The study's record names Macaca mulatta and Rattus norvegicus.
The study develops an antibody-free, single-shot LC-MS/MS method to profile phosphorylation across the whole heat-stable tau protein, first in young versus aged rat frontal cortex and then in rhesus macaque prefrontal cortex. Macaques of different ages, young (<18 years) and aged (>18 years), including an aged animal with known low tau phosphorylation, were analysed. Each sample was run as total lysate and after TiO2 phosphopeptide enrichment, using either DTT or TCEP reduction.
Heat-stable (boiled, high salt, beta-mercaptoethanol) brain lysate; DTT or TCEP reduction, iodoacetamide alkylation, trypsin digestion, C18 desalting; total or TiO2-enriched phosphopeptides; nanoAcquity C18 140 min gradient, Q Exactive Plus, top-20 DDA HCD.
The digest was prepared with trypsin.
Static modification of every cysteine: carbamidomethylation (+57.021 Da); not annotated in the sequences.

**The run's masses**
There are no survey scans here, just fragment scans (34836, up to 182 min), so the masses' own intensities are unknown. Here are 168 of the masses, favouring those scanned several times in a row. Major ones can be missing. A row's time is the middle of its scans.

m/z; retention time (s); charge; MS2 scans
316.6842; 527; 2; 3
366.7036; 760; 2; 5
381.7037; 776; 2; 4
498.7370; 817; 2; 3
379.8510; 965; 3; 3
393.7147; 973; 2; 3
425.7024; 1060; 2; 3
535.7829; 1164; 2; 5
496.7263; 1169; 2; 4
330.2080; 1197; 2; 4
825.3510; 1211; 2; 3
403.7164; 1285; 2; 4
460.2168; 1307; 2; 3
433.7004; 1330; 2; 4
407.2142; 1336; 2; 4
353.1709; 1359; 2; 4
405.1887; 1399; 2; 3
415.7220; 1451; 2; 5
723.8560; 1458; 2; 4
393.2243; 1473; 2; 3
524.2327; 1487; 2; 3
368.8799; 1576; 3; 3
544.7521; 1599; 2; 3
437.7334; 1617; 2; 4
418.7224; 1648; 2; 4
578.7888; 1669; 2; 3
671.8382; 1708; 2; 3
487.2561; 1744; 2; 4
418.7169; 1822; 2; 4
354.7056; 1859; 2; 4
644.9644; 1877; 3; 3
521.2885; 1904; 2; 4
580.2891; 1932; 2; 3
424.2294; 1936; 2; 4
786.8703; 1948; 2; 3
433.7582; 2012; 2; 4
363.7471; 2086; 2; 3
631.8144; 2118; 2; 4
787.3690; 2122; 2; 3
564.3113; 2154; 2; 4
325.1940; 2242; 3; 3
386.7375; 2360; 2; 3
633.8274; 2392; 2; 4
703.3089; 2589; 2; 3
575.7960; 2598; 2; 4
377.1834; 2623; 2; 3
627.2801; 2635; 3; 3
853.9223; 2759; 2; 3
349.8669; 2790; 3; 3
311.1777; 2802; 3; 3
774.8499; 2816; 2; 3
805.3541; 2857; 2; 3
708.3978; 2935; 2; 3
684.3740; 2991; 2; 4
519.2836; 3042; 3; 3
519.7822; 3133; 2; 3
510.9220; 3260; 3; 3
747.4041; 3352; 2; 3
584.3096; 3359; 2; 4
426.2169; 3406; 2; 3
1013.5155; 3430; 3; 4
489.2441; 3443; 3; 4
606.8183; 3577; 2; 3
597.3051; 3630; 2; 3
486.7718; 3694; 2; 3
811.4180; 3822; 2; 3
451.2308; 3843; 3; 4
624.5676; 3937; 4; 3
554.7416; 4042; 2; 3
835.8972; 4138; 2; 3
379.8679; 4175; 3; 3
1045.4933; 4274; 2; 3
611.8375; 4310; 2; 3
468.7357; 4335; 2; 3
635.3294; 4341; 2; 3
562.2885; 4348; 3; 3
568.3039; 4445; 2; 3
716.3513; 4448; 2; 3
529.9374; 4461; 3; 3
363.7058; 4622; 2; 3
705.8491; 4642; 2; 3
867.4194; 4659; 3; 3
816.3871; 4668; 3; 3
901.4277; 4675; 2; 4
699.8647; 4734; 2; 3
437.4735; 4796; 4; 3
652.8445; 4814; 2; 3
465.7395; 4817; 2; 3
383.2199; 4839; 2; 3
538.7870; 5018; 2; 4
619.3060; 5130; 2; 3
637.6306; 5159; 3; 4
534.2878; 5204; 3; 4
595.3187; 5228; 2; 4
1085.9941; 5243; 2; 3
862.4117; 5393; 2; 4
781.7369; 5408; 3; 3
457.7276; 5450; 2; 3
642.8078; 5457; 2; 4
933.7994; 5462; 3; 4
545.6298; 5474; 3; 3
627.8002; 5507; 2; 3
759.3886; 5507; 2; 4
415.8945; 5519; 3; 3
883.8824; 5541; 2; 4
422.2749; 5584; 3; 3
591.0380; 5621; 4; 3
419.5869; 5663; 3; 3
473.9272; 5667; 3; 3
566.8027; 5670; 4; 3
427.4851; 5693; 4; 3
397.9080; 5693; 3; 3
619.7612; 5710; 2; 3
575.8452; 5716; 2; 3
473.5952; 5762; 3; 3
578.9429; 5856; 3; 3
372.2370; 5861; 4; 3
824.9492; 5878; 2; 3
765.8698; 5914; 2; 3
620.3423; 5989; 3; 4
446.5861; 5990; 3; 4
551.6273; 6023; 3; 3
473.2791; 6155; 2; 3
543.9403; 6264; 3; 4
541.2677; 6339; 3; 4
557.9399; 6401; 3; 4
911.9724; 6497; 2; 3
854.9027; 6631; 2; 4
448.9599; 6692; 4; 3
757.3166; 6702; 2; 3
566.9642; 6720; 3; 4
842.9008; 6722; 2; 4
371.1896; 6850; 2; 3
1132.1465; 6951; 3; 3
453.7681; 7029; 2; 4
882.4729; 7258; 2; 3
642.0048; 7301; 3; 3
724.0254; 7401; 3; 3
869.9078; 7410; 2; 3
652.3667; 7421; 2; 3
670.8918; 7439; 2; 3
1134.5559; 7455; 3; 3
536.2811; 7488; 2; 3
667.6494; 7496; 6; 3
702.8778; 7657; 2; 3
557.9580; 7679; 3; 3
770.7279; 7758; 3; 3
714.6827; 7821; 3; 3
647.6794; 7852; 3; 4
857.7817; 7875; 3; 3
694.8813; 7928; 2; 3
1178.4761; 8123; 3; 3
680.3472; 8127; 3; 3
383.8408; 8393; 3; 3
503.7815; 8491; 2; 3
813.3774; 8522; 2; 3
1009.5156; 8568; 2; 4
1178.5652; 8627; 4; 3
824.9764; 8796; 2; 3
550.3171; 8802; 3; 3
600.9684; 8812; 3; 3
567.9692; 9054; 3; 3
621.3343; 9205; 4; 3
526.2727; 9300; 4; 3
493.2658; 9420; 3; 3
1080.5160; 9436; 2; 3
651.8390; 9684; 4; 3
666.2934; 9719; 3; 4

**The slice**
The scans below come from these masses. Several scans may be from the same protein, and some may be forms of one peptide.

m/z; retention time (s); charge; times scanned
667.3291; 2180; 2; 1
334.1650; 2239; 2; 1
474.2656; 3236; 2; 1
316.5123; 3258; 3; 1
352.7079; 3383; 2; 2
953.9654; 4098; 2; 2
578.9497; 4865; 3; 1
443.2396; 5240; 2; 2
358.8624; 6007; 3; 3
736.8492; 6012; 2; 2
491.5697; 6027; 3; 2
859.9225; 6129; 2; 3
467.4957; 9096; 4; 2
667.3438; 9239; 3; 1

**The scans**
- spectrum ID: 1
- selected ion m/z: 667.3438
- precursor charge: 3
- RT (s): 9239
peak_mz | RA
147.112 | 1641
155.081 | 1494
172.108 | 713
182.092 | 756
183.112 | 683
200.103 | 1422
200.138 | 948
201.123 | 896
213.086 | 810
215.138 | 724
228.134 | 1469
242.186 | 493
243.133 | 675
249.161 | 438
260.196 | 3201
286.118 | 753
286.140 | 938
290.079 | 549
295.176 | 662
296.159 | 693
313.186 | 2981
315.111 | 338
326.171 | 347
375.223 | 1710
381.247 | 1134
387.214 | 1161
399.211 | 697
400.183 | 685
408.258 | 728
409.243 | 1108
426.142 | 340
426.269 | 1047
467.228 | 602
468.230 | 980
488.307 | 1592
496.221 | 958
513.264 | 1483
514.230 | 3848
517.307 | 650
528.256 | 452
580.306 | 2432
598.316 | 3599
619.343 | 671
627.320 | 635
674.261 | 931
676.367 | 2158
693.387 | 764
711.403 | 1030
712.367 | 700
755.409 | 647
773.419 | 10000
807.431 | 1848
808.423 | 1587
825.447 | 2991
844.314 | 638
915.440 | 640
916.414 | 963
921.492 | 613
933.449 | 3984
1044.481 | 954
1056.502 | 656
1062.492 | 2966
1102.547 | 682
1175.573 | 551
Candidate: QAIIGDINIECPGMLDLK - 99%
From: Acyl-CoA-binding domain-containing protein 7 (ACBD7, A0A1D5QHH2)
Labelled peaks: 147.112 y1 | 155.081 internal PG | 172.108 a2 | 182.092 b2-H2O | 200.103 b2 | 200.138 internal IN-CO | 215.138 internal IE-CO | 228.134 internal IN | 242.186 y2-H2O | 243.133 internal IE | 260.196 y2 | 286.140 internal IGD | 290.079 internal EC | 295.176 b3-H2O | 296.159 b3-NH3 | 313.186 b3 | 315.111 internal CPG | 375.223 y3 | 387.214 y7 2+ | 400.183 internal GDIN | 408.258 b4-H2O | 409.243 b4-NH3 | 426.269 b4 | 467.228 y8 2+ | 488.307 y4 | 514.230 internal PGMLD | 580.306 b6-H2O | 598.316 b6 | 619.343 y5 | 676.367 y6 | 693.387 b7-H2O | 711.403 b7 | 755.409 y7-H2O | 773.419 y7 | 807.431 b8-H2O | 808.423 b8-NH3 | 825.447 b8 | 915.440 y8-H2O | 933.449 y8 | 1044.481 y9-H2O | 1062.492 y9 | 1175.573 y10

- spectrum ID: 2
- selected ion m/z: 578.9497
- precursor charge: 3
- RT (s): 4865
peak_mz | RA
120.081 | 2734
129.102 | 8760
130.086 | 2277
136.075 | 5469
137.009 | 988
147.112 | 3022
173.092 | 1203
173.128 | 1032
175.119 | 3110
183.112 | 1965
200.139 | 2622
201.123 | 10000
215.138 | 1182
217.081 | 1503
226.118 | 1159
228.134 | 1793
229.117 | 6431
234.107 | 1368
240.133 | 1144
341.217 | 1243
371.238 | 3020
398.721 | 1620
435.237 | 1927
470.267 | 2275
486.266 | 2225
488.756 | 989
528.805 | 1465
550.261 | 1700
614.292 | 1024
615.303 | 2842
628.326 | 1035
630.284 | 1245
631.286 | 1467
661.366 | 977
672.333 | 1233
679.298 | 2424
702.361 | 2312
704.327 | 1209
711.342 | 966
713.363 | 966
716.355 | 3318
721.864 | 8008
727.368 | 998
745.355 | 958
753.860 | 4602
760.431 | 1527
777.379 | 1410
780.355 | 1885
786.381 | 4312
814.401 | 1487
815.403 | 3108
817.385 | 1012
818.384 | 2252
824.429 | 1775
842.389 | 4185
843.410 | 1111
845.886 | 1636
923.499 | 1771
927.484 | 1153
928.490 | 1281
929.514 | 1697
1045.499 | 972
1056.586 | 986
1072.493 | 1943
Candidate: VEVERDNLTEDIM[Oxidation]R - 99%
From: Vimentin (VIM, G7N1N6)
Labelled peaks: 175.119 y1 | 201.123 a2 | 229.117 b2 | 371.238 y3-CH4SO | 435.237 y3 | 486.266 y4-CH4SO | 550.261 y4 | 615.303 y5-CH4SO | 631.286 y10-NH3 2+ | 672.333 y11-CH4SO 2+ | 679.298 y5 | 704.327 y11 2+ | 716.355 y6-CH4SO | 721.864 y12-CH4SO 2+ | 745.355 y12-NH3 2+ | 753.860 y12 2+ | 780.355 y6 | 786.381 y13-CH4SO 2+ | 814.401 a7 | 818.384 y13 2+ | 842.389 b7

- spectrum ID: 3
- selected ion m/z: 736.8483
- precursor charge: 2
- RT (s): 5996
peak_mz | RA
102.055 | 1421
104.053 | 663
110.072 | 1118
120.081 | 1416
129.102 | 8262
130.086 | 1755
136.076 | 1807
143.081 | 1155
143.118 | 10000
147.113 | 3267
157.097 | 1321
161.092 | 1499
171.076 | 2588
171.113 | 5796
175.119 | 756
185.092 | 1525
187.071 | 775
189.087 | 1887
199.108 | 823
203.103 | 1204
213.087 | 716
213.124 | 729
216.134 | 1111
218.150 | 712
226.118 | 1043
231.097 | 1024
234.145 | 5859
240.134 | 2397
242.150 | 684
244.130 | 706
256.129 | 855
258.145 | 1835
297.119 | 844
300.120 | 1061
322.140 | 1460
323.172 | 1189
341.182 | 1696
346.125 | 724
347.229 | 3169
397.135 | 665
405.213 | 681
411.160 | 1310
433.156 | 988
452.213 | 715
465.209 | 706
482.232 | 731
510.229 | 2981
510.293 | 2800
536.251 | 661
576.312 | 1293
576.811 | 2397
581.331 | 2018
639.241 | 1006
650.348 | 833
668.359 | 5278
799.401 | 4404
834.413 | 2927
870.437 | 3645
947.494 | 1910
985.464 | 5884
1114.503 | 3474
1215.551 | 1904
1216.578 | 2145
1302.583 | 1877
Candidate: GLSTEDAMSAYISK - 99%
From: Acyl-CoA-binding domain-containing protein 7 (ACBD7, A0A1D5QHH2)
Labelled peaks: 102.055 Imm-E | 104.053 Imm-M | 129.102 y1-H2O | 130.086 y1-NH3 | 136.076 Imm-Y | 143.118 a2 | 147.113 y1 | 161.092 internal ST-CO | 171.076 internal ST-H2O | 171.113 b2 | 187.071 internal DA | 189.087 internal ST | 203.103 internal TE-CO | 213.087 internal TE-H2O | 216.134 y2-H2O | 231.097 internal TE | 234.145 y2 | 240.134 b3-H2O | 258.145 b3 | 322.140 internal SAY | 341.182 b4-H2O | 346.125 internal TED | 347.229 y3 | 433.156 internal STED | 510.293 y4 | 581.331 y5 | 650.348 y6-H2O | 668.359 y6 | 799.401 y7 | 870.437 y8 | 985.464 y9 | 1114.503 y10 | 1215.551 y11 | 1302.583 y12

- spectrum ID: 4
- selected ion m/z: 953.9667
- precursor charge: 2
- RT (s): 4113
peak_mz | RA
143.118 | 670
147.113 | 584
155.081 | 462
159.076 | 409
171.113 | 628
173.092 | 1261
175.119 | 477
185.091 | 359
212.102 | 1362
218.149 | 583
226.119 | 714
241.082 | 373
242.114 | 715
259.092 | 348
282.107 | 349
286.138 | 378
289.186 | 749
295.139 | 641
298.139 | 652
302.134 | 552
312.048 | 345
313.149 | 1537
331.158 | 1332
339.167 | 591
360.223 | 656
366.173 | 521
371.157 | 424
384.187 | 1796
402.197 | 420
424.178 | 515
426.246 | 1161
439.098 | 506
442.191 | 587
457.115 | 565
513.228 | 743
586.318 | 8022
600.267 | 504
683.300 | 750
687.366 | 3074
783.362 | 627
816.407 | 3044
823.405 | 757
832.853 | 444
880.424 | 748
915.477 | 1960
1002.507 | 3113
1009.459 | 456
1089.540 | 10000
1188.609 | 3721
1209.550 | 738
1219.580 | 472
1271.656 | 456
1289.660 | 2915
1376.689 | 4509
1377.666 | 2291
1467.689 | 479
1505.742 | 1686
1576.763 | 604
Candidate: ASATAESTVSSVETPEAAAK - 99%
From: Adenosine 5'-monophosphoramidase HINT3 (HINT3, A0A1D5QWF7)
Labelled peaks: 147.113 y1 | 155.081 internal AT-H2O | 159.076 b2 | 173.092 internal AT | 212.102 b3-H2O | 218.149 y2 | 289.186 y3 | 298.139 internal PEA | 302.134 internal TAE | 313.149 b4-H2O | 331.158 b4 | 360.223 y4 | 384.187 b5-H2O | 402.197 b5 | 513.228 b6-H2O | 586.318 y6 | 600.267 b7-H2O | 687.366 y7 | 816.407 y8 | 915.477 y9 | 1002.507 y10 | 1089.540 y11 | 1188.609 y12 | 1271.656 y13-H2O | 1289.660 y13 | 1376.689 y14 | 1505.742 y15 | 1576.763 y16

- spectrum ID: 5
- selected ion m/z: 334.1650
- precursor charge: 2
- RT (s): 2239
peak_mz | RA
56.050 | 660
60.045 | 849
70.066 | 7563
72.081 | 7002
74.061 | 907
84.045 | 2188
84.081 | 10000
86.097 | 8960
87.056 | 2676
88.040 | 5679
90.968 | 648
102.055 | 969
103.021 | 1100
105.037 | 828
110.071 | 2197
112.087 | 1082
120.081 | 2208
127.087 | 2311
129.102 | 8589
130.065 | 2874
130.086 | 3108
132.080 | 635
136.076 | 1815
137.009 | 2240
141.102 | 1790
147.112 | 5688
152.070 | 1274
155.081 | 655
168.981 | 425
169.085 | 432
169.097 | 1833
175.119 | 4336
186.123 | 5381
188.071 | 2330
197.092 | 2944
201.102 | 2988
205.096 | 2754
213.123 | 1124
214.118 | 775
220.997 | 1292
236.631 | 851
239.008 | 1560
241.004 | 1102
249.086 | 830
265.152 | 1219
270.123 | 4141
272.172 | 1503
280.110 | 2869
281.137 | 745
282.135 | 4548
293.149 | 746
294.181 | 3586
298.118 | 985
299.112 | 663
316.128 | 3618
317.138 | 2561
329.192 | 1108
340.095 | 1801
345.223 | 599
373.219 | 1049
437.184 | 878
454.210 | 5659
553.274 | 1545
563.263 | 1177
Candidate: unknown

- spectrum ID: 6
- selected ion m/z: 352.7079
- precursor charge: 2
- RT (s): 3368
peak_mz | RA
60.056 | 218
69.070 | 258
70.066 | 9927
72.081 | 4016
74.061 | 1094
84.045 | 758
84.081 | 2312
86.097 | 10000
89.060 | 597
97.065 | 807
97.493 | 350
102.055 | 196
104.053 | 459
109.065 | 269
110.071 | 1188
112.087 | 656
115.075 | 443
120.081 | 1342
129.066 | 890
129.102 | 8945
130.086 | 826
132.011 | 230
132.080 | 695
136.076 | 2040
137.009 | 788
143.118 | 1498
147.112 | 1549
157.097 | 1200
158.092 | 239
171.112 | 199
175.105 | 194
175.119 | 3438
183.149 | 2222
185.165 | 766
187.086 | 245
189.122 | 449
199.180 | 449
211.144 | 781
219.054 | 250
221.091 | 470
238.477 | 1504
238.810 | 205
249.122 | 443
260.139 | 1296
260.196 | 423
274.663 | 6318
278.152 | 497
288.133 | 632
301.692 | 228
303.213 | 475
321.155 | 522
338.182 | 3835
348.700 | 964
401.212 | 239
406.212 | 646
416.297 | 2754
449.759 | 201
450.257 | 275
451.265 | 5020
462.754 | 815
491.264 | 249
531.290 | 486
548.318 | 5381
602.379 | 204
Candidate: not identified

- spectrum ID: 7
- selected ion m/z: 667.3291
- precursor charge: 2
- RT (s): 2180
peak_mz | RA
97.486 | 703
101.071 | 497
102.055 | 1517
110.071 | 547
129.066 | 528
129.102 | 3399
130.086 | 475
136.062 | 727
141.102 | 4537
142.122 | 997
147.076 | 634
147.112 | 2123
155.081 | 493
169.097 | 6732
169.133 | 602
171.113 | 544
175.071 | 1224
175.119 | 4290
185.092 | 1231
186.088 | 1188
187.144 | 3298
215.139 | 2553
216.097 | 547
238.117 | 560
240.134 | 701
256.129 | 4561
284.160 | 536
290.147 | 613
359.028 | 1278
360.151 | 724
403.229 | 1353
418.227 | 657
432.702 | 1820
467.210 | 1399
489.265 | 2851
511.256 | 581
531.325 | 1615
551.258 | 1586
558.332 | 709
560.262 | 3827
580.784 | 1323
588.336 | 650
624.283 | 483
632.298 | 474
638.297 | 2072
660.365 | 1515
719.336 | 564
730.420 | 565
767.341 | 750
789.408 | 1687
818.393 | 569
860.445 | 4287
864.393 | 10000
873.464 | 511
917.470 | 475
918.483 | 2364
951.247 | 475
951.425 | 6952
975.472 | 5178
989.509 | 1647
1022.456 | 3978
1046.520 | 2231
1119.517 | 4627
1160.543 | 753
Candidate: LTPASPESSSTEK - 99%
From: Sequestosome-1 (EGK_17232, G7MUJ2)
Labelled peaks: 102.055 Imm-E | 129.102 y1-H2O | 130.086 y1-NH3 | 147.112 y1 | 187.144 a2 | 215.139 b2 | 238.117 internal PAS-H2O | 256.129 internal PAS | 432.702 y8 2+ | 467.210 y9-H2O 2+ | 560.262 y11 2+ | 638.297 y6 | 767.341 y7 | 864.393 y8 | 951.425 y9 | 1022.456 y10 | 1119.517 y11
Probable co-eluting peptide: SSNADAEEKLDR, charge 2, m/z 667.81; its peaks: 175.071 b2 | 175.119 y1 | 290.147 y2 | 360.151 b4 | 403.229 y3 | 531.325 y4 | 660.365 y5 | 789.408 y6 | 860.445 y7 | 975.472 y8

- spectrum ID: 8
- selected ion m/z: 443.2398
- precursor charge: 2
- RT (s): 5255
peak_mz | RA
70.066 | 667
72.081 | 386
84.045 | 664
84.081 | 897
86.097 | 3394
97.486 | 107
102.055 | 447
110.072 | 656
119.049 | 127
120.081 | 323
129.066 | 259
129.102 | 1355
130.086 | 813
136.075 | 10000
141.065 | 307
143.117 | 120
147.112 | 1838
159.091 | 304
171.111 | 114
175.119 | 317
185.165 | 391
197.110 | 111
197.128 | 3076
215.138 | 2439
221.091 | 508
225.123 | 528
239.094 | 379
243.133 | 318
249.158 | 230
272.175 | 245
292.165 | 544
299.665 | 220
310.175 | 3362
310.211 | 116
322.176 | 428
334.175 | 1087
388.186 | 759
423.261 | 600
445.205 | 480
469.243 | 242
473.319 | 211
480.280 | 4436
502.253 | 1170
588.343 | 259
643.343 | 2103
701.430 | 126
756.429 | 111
Candidate: ELYGLYK - 99%
From: Acyl-CoA-binding domain-containing protein 7 (ACBD7, A0A1D5QHH2)
Labelled peaks: 84.045 Imm-E-H2O | 84.081 Imm-K-NH3 | 86.097 Imm-L/I | 102.055 a1 | 129.102 y1-H2O | 130.086 y1-NH3 | 136.075 Imm-Y | 143.117 internal GL-CO | 147.112 y1 | 171.111 internal GL | 215.138 a2 | 221.091 internal YG | 225.123 b2-H2O | 243.133 b2 | 292.165 y2-H2O | 310.175 y2 | 322.176 y5 2+ | 334.175 internal LYG | 388.186 b3-H2O | 423.261 y3 | 445.205 b4-H2O | 480.280 y4 | 643.343 y5 | 756.429 y6

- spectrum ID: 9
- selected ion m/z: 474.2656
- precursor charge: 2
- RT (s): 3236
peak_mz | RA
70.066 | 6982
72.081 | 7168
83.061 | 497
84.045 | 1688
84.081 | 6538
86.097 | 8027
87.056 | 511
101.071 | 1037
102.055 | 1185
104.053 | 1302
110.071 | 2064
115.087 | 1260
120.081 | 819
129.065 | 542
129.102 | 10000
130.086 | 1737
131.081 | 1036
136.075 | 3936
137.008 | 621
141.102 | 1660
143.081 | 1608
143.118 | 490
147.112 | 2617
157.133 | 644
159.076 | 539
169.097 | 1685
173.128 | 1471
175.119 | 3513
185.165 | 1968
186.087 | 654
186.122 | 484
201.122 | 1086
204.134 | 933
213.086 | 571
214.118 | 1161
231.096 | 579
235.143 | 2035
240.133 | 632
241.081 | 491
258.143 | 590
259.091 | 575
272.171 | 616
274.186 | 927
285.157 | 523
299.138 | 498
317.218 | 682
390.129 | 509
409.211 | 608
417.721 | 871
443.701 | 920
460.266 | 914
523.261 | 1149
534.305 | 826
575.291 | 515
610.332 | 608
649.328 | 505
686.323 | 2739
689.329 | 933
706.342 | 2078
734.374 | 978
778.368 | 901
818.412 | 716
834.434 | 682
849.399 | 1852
Candidate: LKEEMLGK - 99%
From: Tetratricopeptide repeat protein 1 (TTC1, A0A1D5QJN7)
Labelled peaks: 84.045 Imm-E-H2O | 84.081 Imm-K-NH3 | 86.097 Imm-L/I | 102.055 Imm-E | 104.053 Imm-M | 129.102 y1-H2O | 130.086 y1-NH3 | 147.112 y1 | 186.122 y2-H2O | 204.134 y2 | 317.218 y3 | 409.211 y7-NH3 2+ | 417.721 y7 2+ | 706.342 y6 | 834.434 y7

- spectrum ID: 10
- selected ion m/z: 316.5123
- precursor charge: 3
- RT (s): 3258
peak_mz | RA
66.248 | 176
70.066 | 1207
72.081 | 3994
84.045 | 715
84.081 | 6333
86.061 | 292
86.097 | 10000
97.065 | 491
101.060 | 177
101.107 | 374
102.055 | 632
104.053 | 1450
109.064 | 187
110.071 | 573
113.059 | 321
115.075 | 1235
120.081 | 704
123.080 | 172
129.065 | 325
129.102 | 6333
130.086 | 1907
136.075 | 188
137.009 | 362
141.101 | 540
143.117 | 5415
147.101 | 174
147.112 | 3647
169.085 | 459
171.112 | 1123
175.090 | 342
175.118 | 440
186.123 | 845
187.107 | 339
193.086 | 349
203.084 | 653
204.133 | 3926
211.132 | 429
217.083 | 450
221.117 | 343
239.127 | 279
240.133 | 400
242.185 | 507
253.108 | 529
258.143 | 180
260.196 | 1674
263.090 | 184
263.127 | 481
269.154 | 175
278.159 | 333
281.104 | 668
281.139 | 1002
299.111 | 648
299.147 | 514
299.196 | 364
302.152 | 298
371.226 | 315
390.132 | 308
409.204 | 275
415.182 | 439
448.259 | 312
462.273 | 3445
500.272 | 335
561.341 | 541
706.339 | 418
Same neutral mass as scan 9, in a different charge state and at about the same time. Shared peaks include that scan's y1, y2 and y6.
Candidate: LKEEMLGK - 99%
From: Tetratricopeptide repeat protein 1 (TTC1, A0A1D5QJN7)
Labelled peaks: 84.045 Imm-E-H2O | 84.081 Imm-K-NH3 | 86.097 Imm-L/I | 101.107 Imm-K | 102.055 Imm-E | 104.053 Imm-M | 129.102 y1-H2O | 130.086 y1-NH3 | 147.112 y1 | 186.123 y2-H2O | 187.107 y2-NH3 | 204.133 y2 | 242.185 b2 | 302.152 internal MLG | 371.226 b3 | 390.132 internal EEM | 409.204 y7-NH3 2+ | 448.259 y4 | 500.272 b4 | 706.339 y6

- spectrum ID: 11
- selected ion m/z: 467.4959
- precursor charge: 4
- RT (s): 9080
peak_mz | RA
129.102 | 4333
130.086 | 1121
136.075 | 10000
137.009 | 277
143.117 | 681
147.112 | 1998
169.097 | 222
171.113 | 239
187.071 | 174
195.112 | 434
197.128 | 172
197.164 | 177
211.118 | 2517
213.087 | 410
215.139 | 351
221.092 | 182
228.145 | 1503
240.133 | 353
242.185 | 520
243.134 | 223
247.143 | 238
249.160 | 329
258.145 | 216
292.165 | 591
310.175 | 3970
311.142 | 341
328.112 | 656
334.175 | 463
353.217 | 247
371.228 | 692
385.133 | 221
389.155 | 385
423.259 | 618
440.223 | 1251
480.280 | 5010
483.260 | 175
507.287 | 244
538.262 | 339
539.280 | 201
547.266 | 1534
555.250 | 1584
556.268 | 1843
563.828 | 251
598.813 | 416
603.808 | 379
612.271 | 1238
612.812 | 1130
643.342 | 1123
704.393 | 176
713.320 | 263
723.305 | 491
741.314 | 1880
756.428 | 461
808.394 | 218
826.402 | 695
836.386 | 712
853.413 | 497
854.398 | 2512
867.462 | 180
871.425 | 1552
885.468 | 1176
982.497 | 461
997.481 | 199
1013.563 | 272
Compared with scan 8, the neutral mass is about 981.49 Da heavier. The peaks in common include that scan's y1, y2, y3, y4, y5 and y6.
Candidate: ARPDDGELKELYGLYK - 99%
From: Acyl-CoA-binding domain-containing protein 7 (ACBD7, A0A1D5QHH2)
Labelled peaks: 129.102 y1-H2O | 130.086 y1-NH3 | 136.075 Imm-Y | 143.117 internal GL-CO | 147.112 y1 | 171.113 internal GL | 187.071 internal GE | 211.118 b2-NH3 | 213.087 internal PD | 215.139 internal EL-CO | 221.092 internal YG | 228.145 b2 | 240.133 internal KE-H2O | 242.185 internal LK | 243.134 internal EL | 258.145 internal KE | 292.165 y2-H2O | 310.175 y2 | 328.112 internal PDD | 334.175 internal LYG | 353.217 internal ELK-H2O | 371.228 internal ELK | 385.133 internal PDDG | 423.259 y3 | 440.223 b4 | 480.280 y4 | 507.287 y8 2+ | 547.266 b10-H2O 2+ | 555.250 b5 | 556.268 b10 2+ | 563.828 y9 2+ | 603.808 b11-H2O 2+ | 612.271 b6 | 612.812 b11 2+ | 643.342 y5 | 713.320 a7 | 723.305 b7-H2O | 741.314 b7 | 756.428 y6 | 826.402 a8 | 836.386 b8-H2O | 854.398 b8 | 867.462 y7-H2O | 885.468 y7 | 982.497 b9 | 1013.563 y8

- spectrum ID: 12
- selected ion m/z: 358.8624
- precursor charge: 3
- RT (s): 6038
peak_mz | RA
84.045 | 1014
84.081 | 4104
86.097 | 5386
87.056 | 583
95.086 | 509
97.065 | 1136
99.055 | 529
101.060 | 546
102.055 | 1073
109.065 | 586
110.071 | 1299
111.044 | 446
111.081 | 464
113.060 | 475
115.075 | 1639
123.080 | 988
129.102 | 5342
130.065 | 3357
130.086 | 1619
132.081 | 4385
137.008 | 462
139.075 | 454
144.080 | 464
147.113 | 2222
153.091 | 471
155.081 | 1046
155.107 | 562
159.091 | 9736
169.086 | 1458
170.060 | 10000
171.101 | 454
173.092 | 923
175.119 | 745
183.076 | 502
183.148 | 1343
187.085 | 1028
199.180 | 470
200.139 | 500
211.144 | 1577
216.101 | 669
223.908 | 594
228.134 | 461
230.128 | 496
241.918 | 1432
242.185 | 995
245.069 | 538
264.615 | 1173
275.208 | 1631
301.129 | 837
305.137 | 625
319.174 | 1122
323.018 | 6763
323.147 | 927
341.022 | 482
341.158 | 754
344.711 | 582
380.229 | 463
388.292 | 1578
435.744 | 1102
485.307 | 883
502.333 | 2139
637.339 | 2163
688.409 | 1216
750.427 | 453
Candidate: WEAWNLKK - 99%
From: Acyl-CoA-binding domain-containing protein 7 (ACBD7, A0A1D5QHH2)
Labelled peaks: 84.045 Imm-E-H2O | 84.081 Imm-K-NH3 | 86.097 Imm-L/I | 87.056 Imm-N | 102.055 Imm-E | 129.102 y1-H2O | 130.086 y1-NH3 | 147.113 y1 | 159.091 Imm-W | 275.208 y2 | 344.711 y5 2+ | 380.229 y6 2+ | 388.292 y3 | 435.744 y7-H2O 2+ | 485.307 y4-NH3 | 502.333 y4 | 688.409 y5

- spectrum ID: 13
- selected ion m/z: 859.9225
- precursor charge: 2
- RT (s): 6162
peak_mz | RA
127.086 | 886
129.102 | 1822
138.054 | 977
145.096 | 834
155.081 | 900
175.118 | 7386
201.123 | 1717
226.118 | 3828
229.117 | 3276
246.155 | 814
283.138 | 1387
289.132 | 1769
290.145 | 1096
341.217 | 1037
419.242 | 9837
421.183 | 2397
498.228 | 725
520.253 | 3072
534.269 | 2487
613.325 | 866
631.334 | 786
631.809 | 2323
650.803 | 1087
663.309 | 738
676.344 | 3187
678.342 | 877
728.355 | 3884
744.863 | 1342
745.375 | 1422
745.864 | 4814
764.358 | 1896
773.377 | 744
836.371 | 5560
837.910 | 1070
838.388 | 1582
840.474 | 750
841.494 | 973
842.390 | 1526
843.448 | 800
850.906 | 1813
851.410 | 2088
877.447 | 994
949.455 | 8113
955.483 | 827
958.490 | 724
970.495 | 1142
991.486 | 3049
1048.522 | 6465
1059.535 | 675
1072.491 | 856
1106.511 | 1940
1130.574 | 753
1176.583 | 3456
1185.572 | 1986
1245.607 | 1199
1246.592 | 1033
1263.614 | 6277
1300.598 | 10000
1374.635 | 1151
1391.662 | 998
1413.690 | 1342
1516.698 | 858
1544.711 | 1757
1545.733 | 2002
Compared with scan 2, this peptide measures about 16.00 Da lighter. Recurring here: scan 2's b2, b7 and y1. Shifted by that mass, divided by the ion's charge: scan 2's y3 to 419.242, y4 to 534.269, y5 to 663.309, y6 to 764.358, y12 2+ to 745.864.
Candidate: VEVERDNLTEDIMR - 99%
From: Vimentin (VIM, G7N1N6)
Labelled peaks: 175.118 y1 | 201.123 a2 | 229.117 b2 | 289.132 y2-NH3 | 419.242 y3 | 520.253 b9-NH3 2+ | 534.269 y4 | 613.325 b5 | 631.809 y10 2+ | 650.803 b11 2+ | 663.309 y5 | 728.355 b6 | 745.864 y12 2+ | 764.358 y6 | 842.390 b7 | 850.906 p-H2O 2+ | 851.410 p-NH3 2+ | 877.447 y7 | 955.483 b8 | 991.486 y8 | 1106.511 y9 | 1185.572 b10 | 1300.598 b11 | 1374.635 y11-NH3 | 1391.662 y11 | 1413.690 b12 | 1544.711 b13
Probable co-eluting peptide: TAGPQSQVLCGVVMDR, charge 2, m/z 859.42; its peaks: 290.145 y2 | 421.183 y3 | 676.344 y6 | 836.371 y7 | 949.455 y8 | 1048.522 y9 | 1176.583 y10 | 1263.614 y11

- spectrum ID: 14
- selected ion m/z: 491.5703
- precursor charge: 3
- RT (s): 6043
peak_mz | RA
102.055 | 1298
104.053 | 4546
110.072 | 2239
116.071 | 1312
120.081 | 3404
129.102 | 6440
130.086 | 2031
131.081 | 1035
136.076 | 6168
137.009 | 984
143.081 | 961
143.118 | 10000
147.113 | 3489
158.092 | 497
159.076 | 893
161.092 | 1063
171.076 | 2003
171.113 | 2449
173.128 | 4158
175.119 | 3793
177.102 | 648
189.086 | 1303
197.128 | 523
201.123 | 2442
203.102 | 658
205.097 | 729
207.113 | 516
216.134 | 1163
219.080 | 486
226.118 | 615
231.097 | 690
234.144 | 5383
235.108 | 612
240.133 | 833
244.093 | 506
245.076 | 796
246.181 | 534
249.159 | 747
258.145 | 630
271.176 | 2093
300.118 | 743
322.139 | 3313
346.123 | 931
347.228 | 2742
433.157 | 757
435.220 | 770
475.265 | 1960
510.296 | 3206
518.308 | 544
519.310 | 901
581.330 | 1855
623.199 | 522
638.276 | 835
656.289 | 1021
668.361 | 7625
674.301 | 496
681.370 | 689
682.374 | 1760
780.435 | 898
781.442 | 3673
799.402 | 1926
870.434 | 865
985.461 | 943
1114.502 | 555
The same neutral mass as scan 3, at another charge. The peaks in common include that scan's y3, y4, y5, y6, y7, y8, y9 and y10.
Candidate: GLSTEDAMSAYISK - 99%
From: Acyl-CoA-binding domain-containing protein 7 (ACBD7, A0A1D5QHH2)
Labelled peaks: 102.055 Imm-E | 104.053 Imm-M | 129.102 y1-H2O | 130.086 y1-NH3 | 131.081 internal SA-CO | 136.076 Imm-Y | 143.118 a2 | 147.113 y1 | 159.076 internal SA | 161.092 internal ST-CO | 171.076 internal ST-H2O | 171.113 b2 | 173.128 internal LS-CO | 189.086 internal ST | 201.123 internal LS | 203.102 internal TE-CO | 207.113 internal AY-CO | 216.134 y2-H2O | 219.080 internal MS | 231.097 internal TE | 234.144 y2 | 235.108 internal AY | 240.133 b3-H2O | 245.076 internal ED | 258.145 b3 | 322.139 internal SAY | 346.123 internal TED | 347.228 y3 | 433.157 internal STED | 510.296 y4 | 581.330 y5 | 656.289 b7-H2O | 668.361 y6 | 674.301 b7 | 799.402 y7 | 870.434 y8 | 985.461 y9 | 1114.502 y10

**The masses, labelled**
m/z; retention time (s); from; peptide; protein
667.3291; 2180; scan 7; LTPASPESSSTEK; Sequestosome-1 (G7MUJ2)
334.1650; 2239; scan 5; unassigned; -
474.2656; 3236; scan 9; LKEEMLGK; TTC1
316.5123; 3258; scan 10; LKEEMLGK; TTC1
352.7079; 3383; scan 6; unassigned; -
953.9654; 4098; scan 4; ASATAESTVSSVETPEAAAK; HINT3
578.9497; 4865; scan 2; VEVERDNLTEDIM[Oxidation]R; VIM
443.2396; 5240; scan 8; ELYGLYK; ACBD7
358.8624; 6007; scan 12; WEAWNLKK; ACBD7
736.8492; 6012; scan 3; GLSTEDAMSAYISK; ACBD7
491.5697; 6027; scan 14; GLSTEDAMSAYISK; ACBD7
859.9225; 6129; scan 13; VEVERDNLTEDIMR; VIM
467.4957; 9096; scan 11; ARPDDGELKELYGLYK; ACBD7
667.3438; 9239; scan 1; QAIIGDINIECPGMLDLK; ACBD7

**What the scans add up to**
- Scans 1, 3, 8, 11, 12 and 14: 5 peptides of Acyl-CoA-binding domain-containing protein 7 (ACBD7, A0A1D5QHH2). These scans cover residues 19-52 and 57-78 of its 88 residues.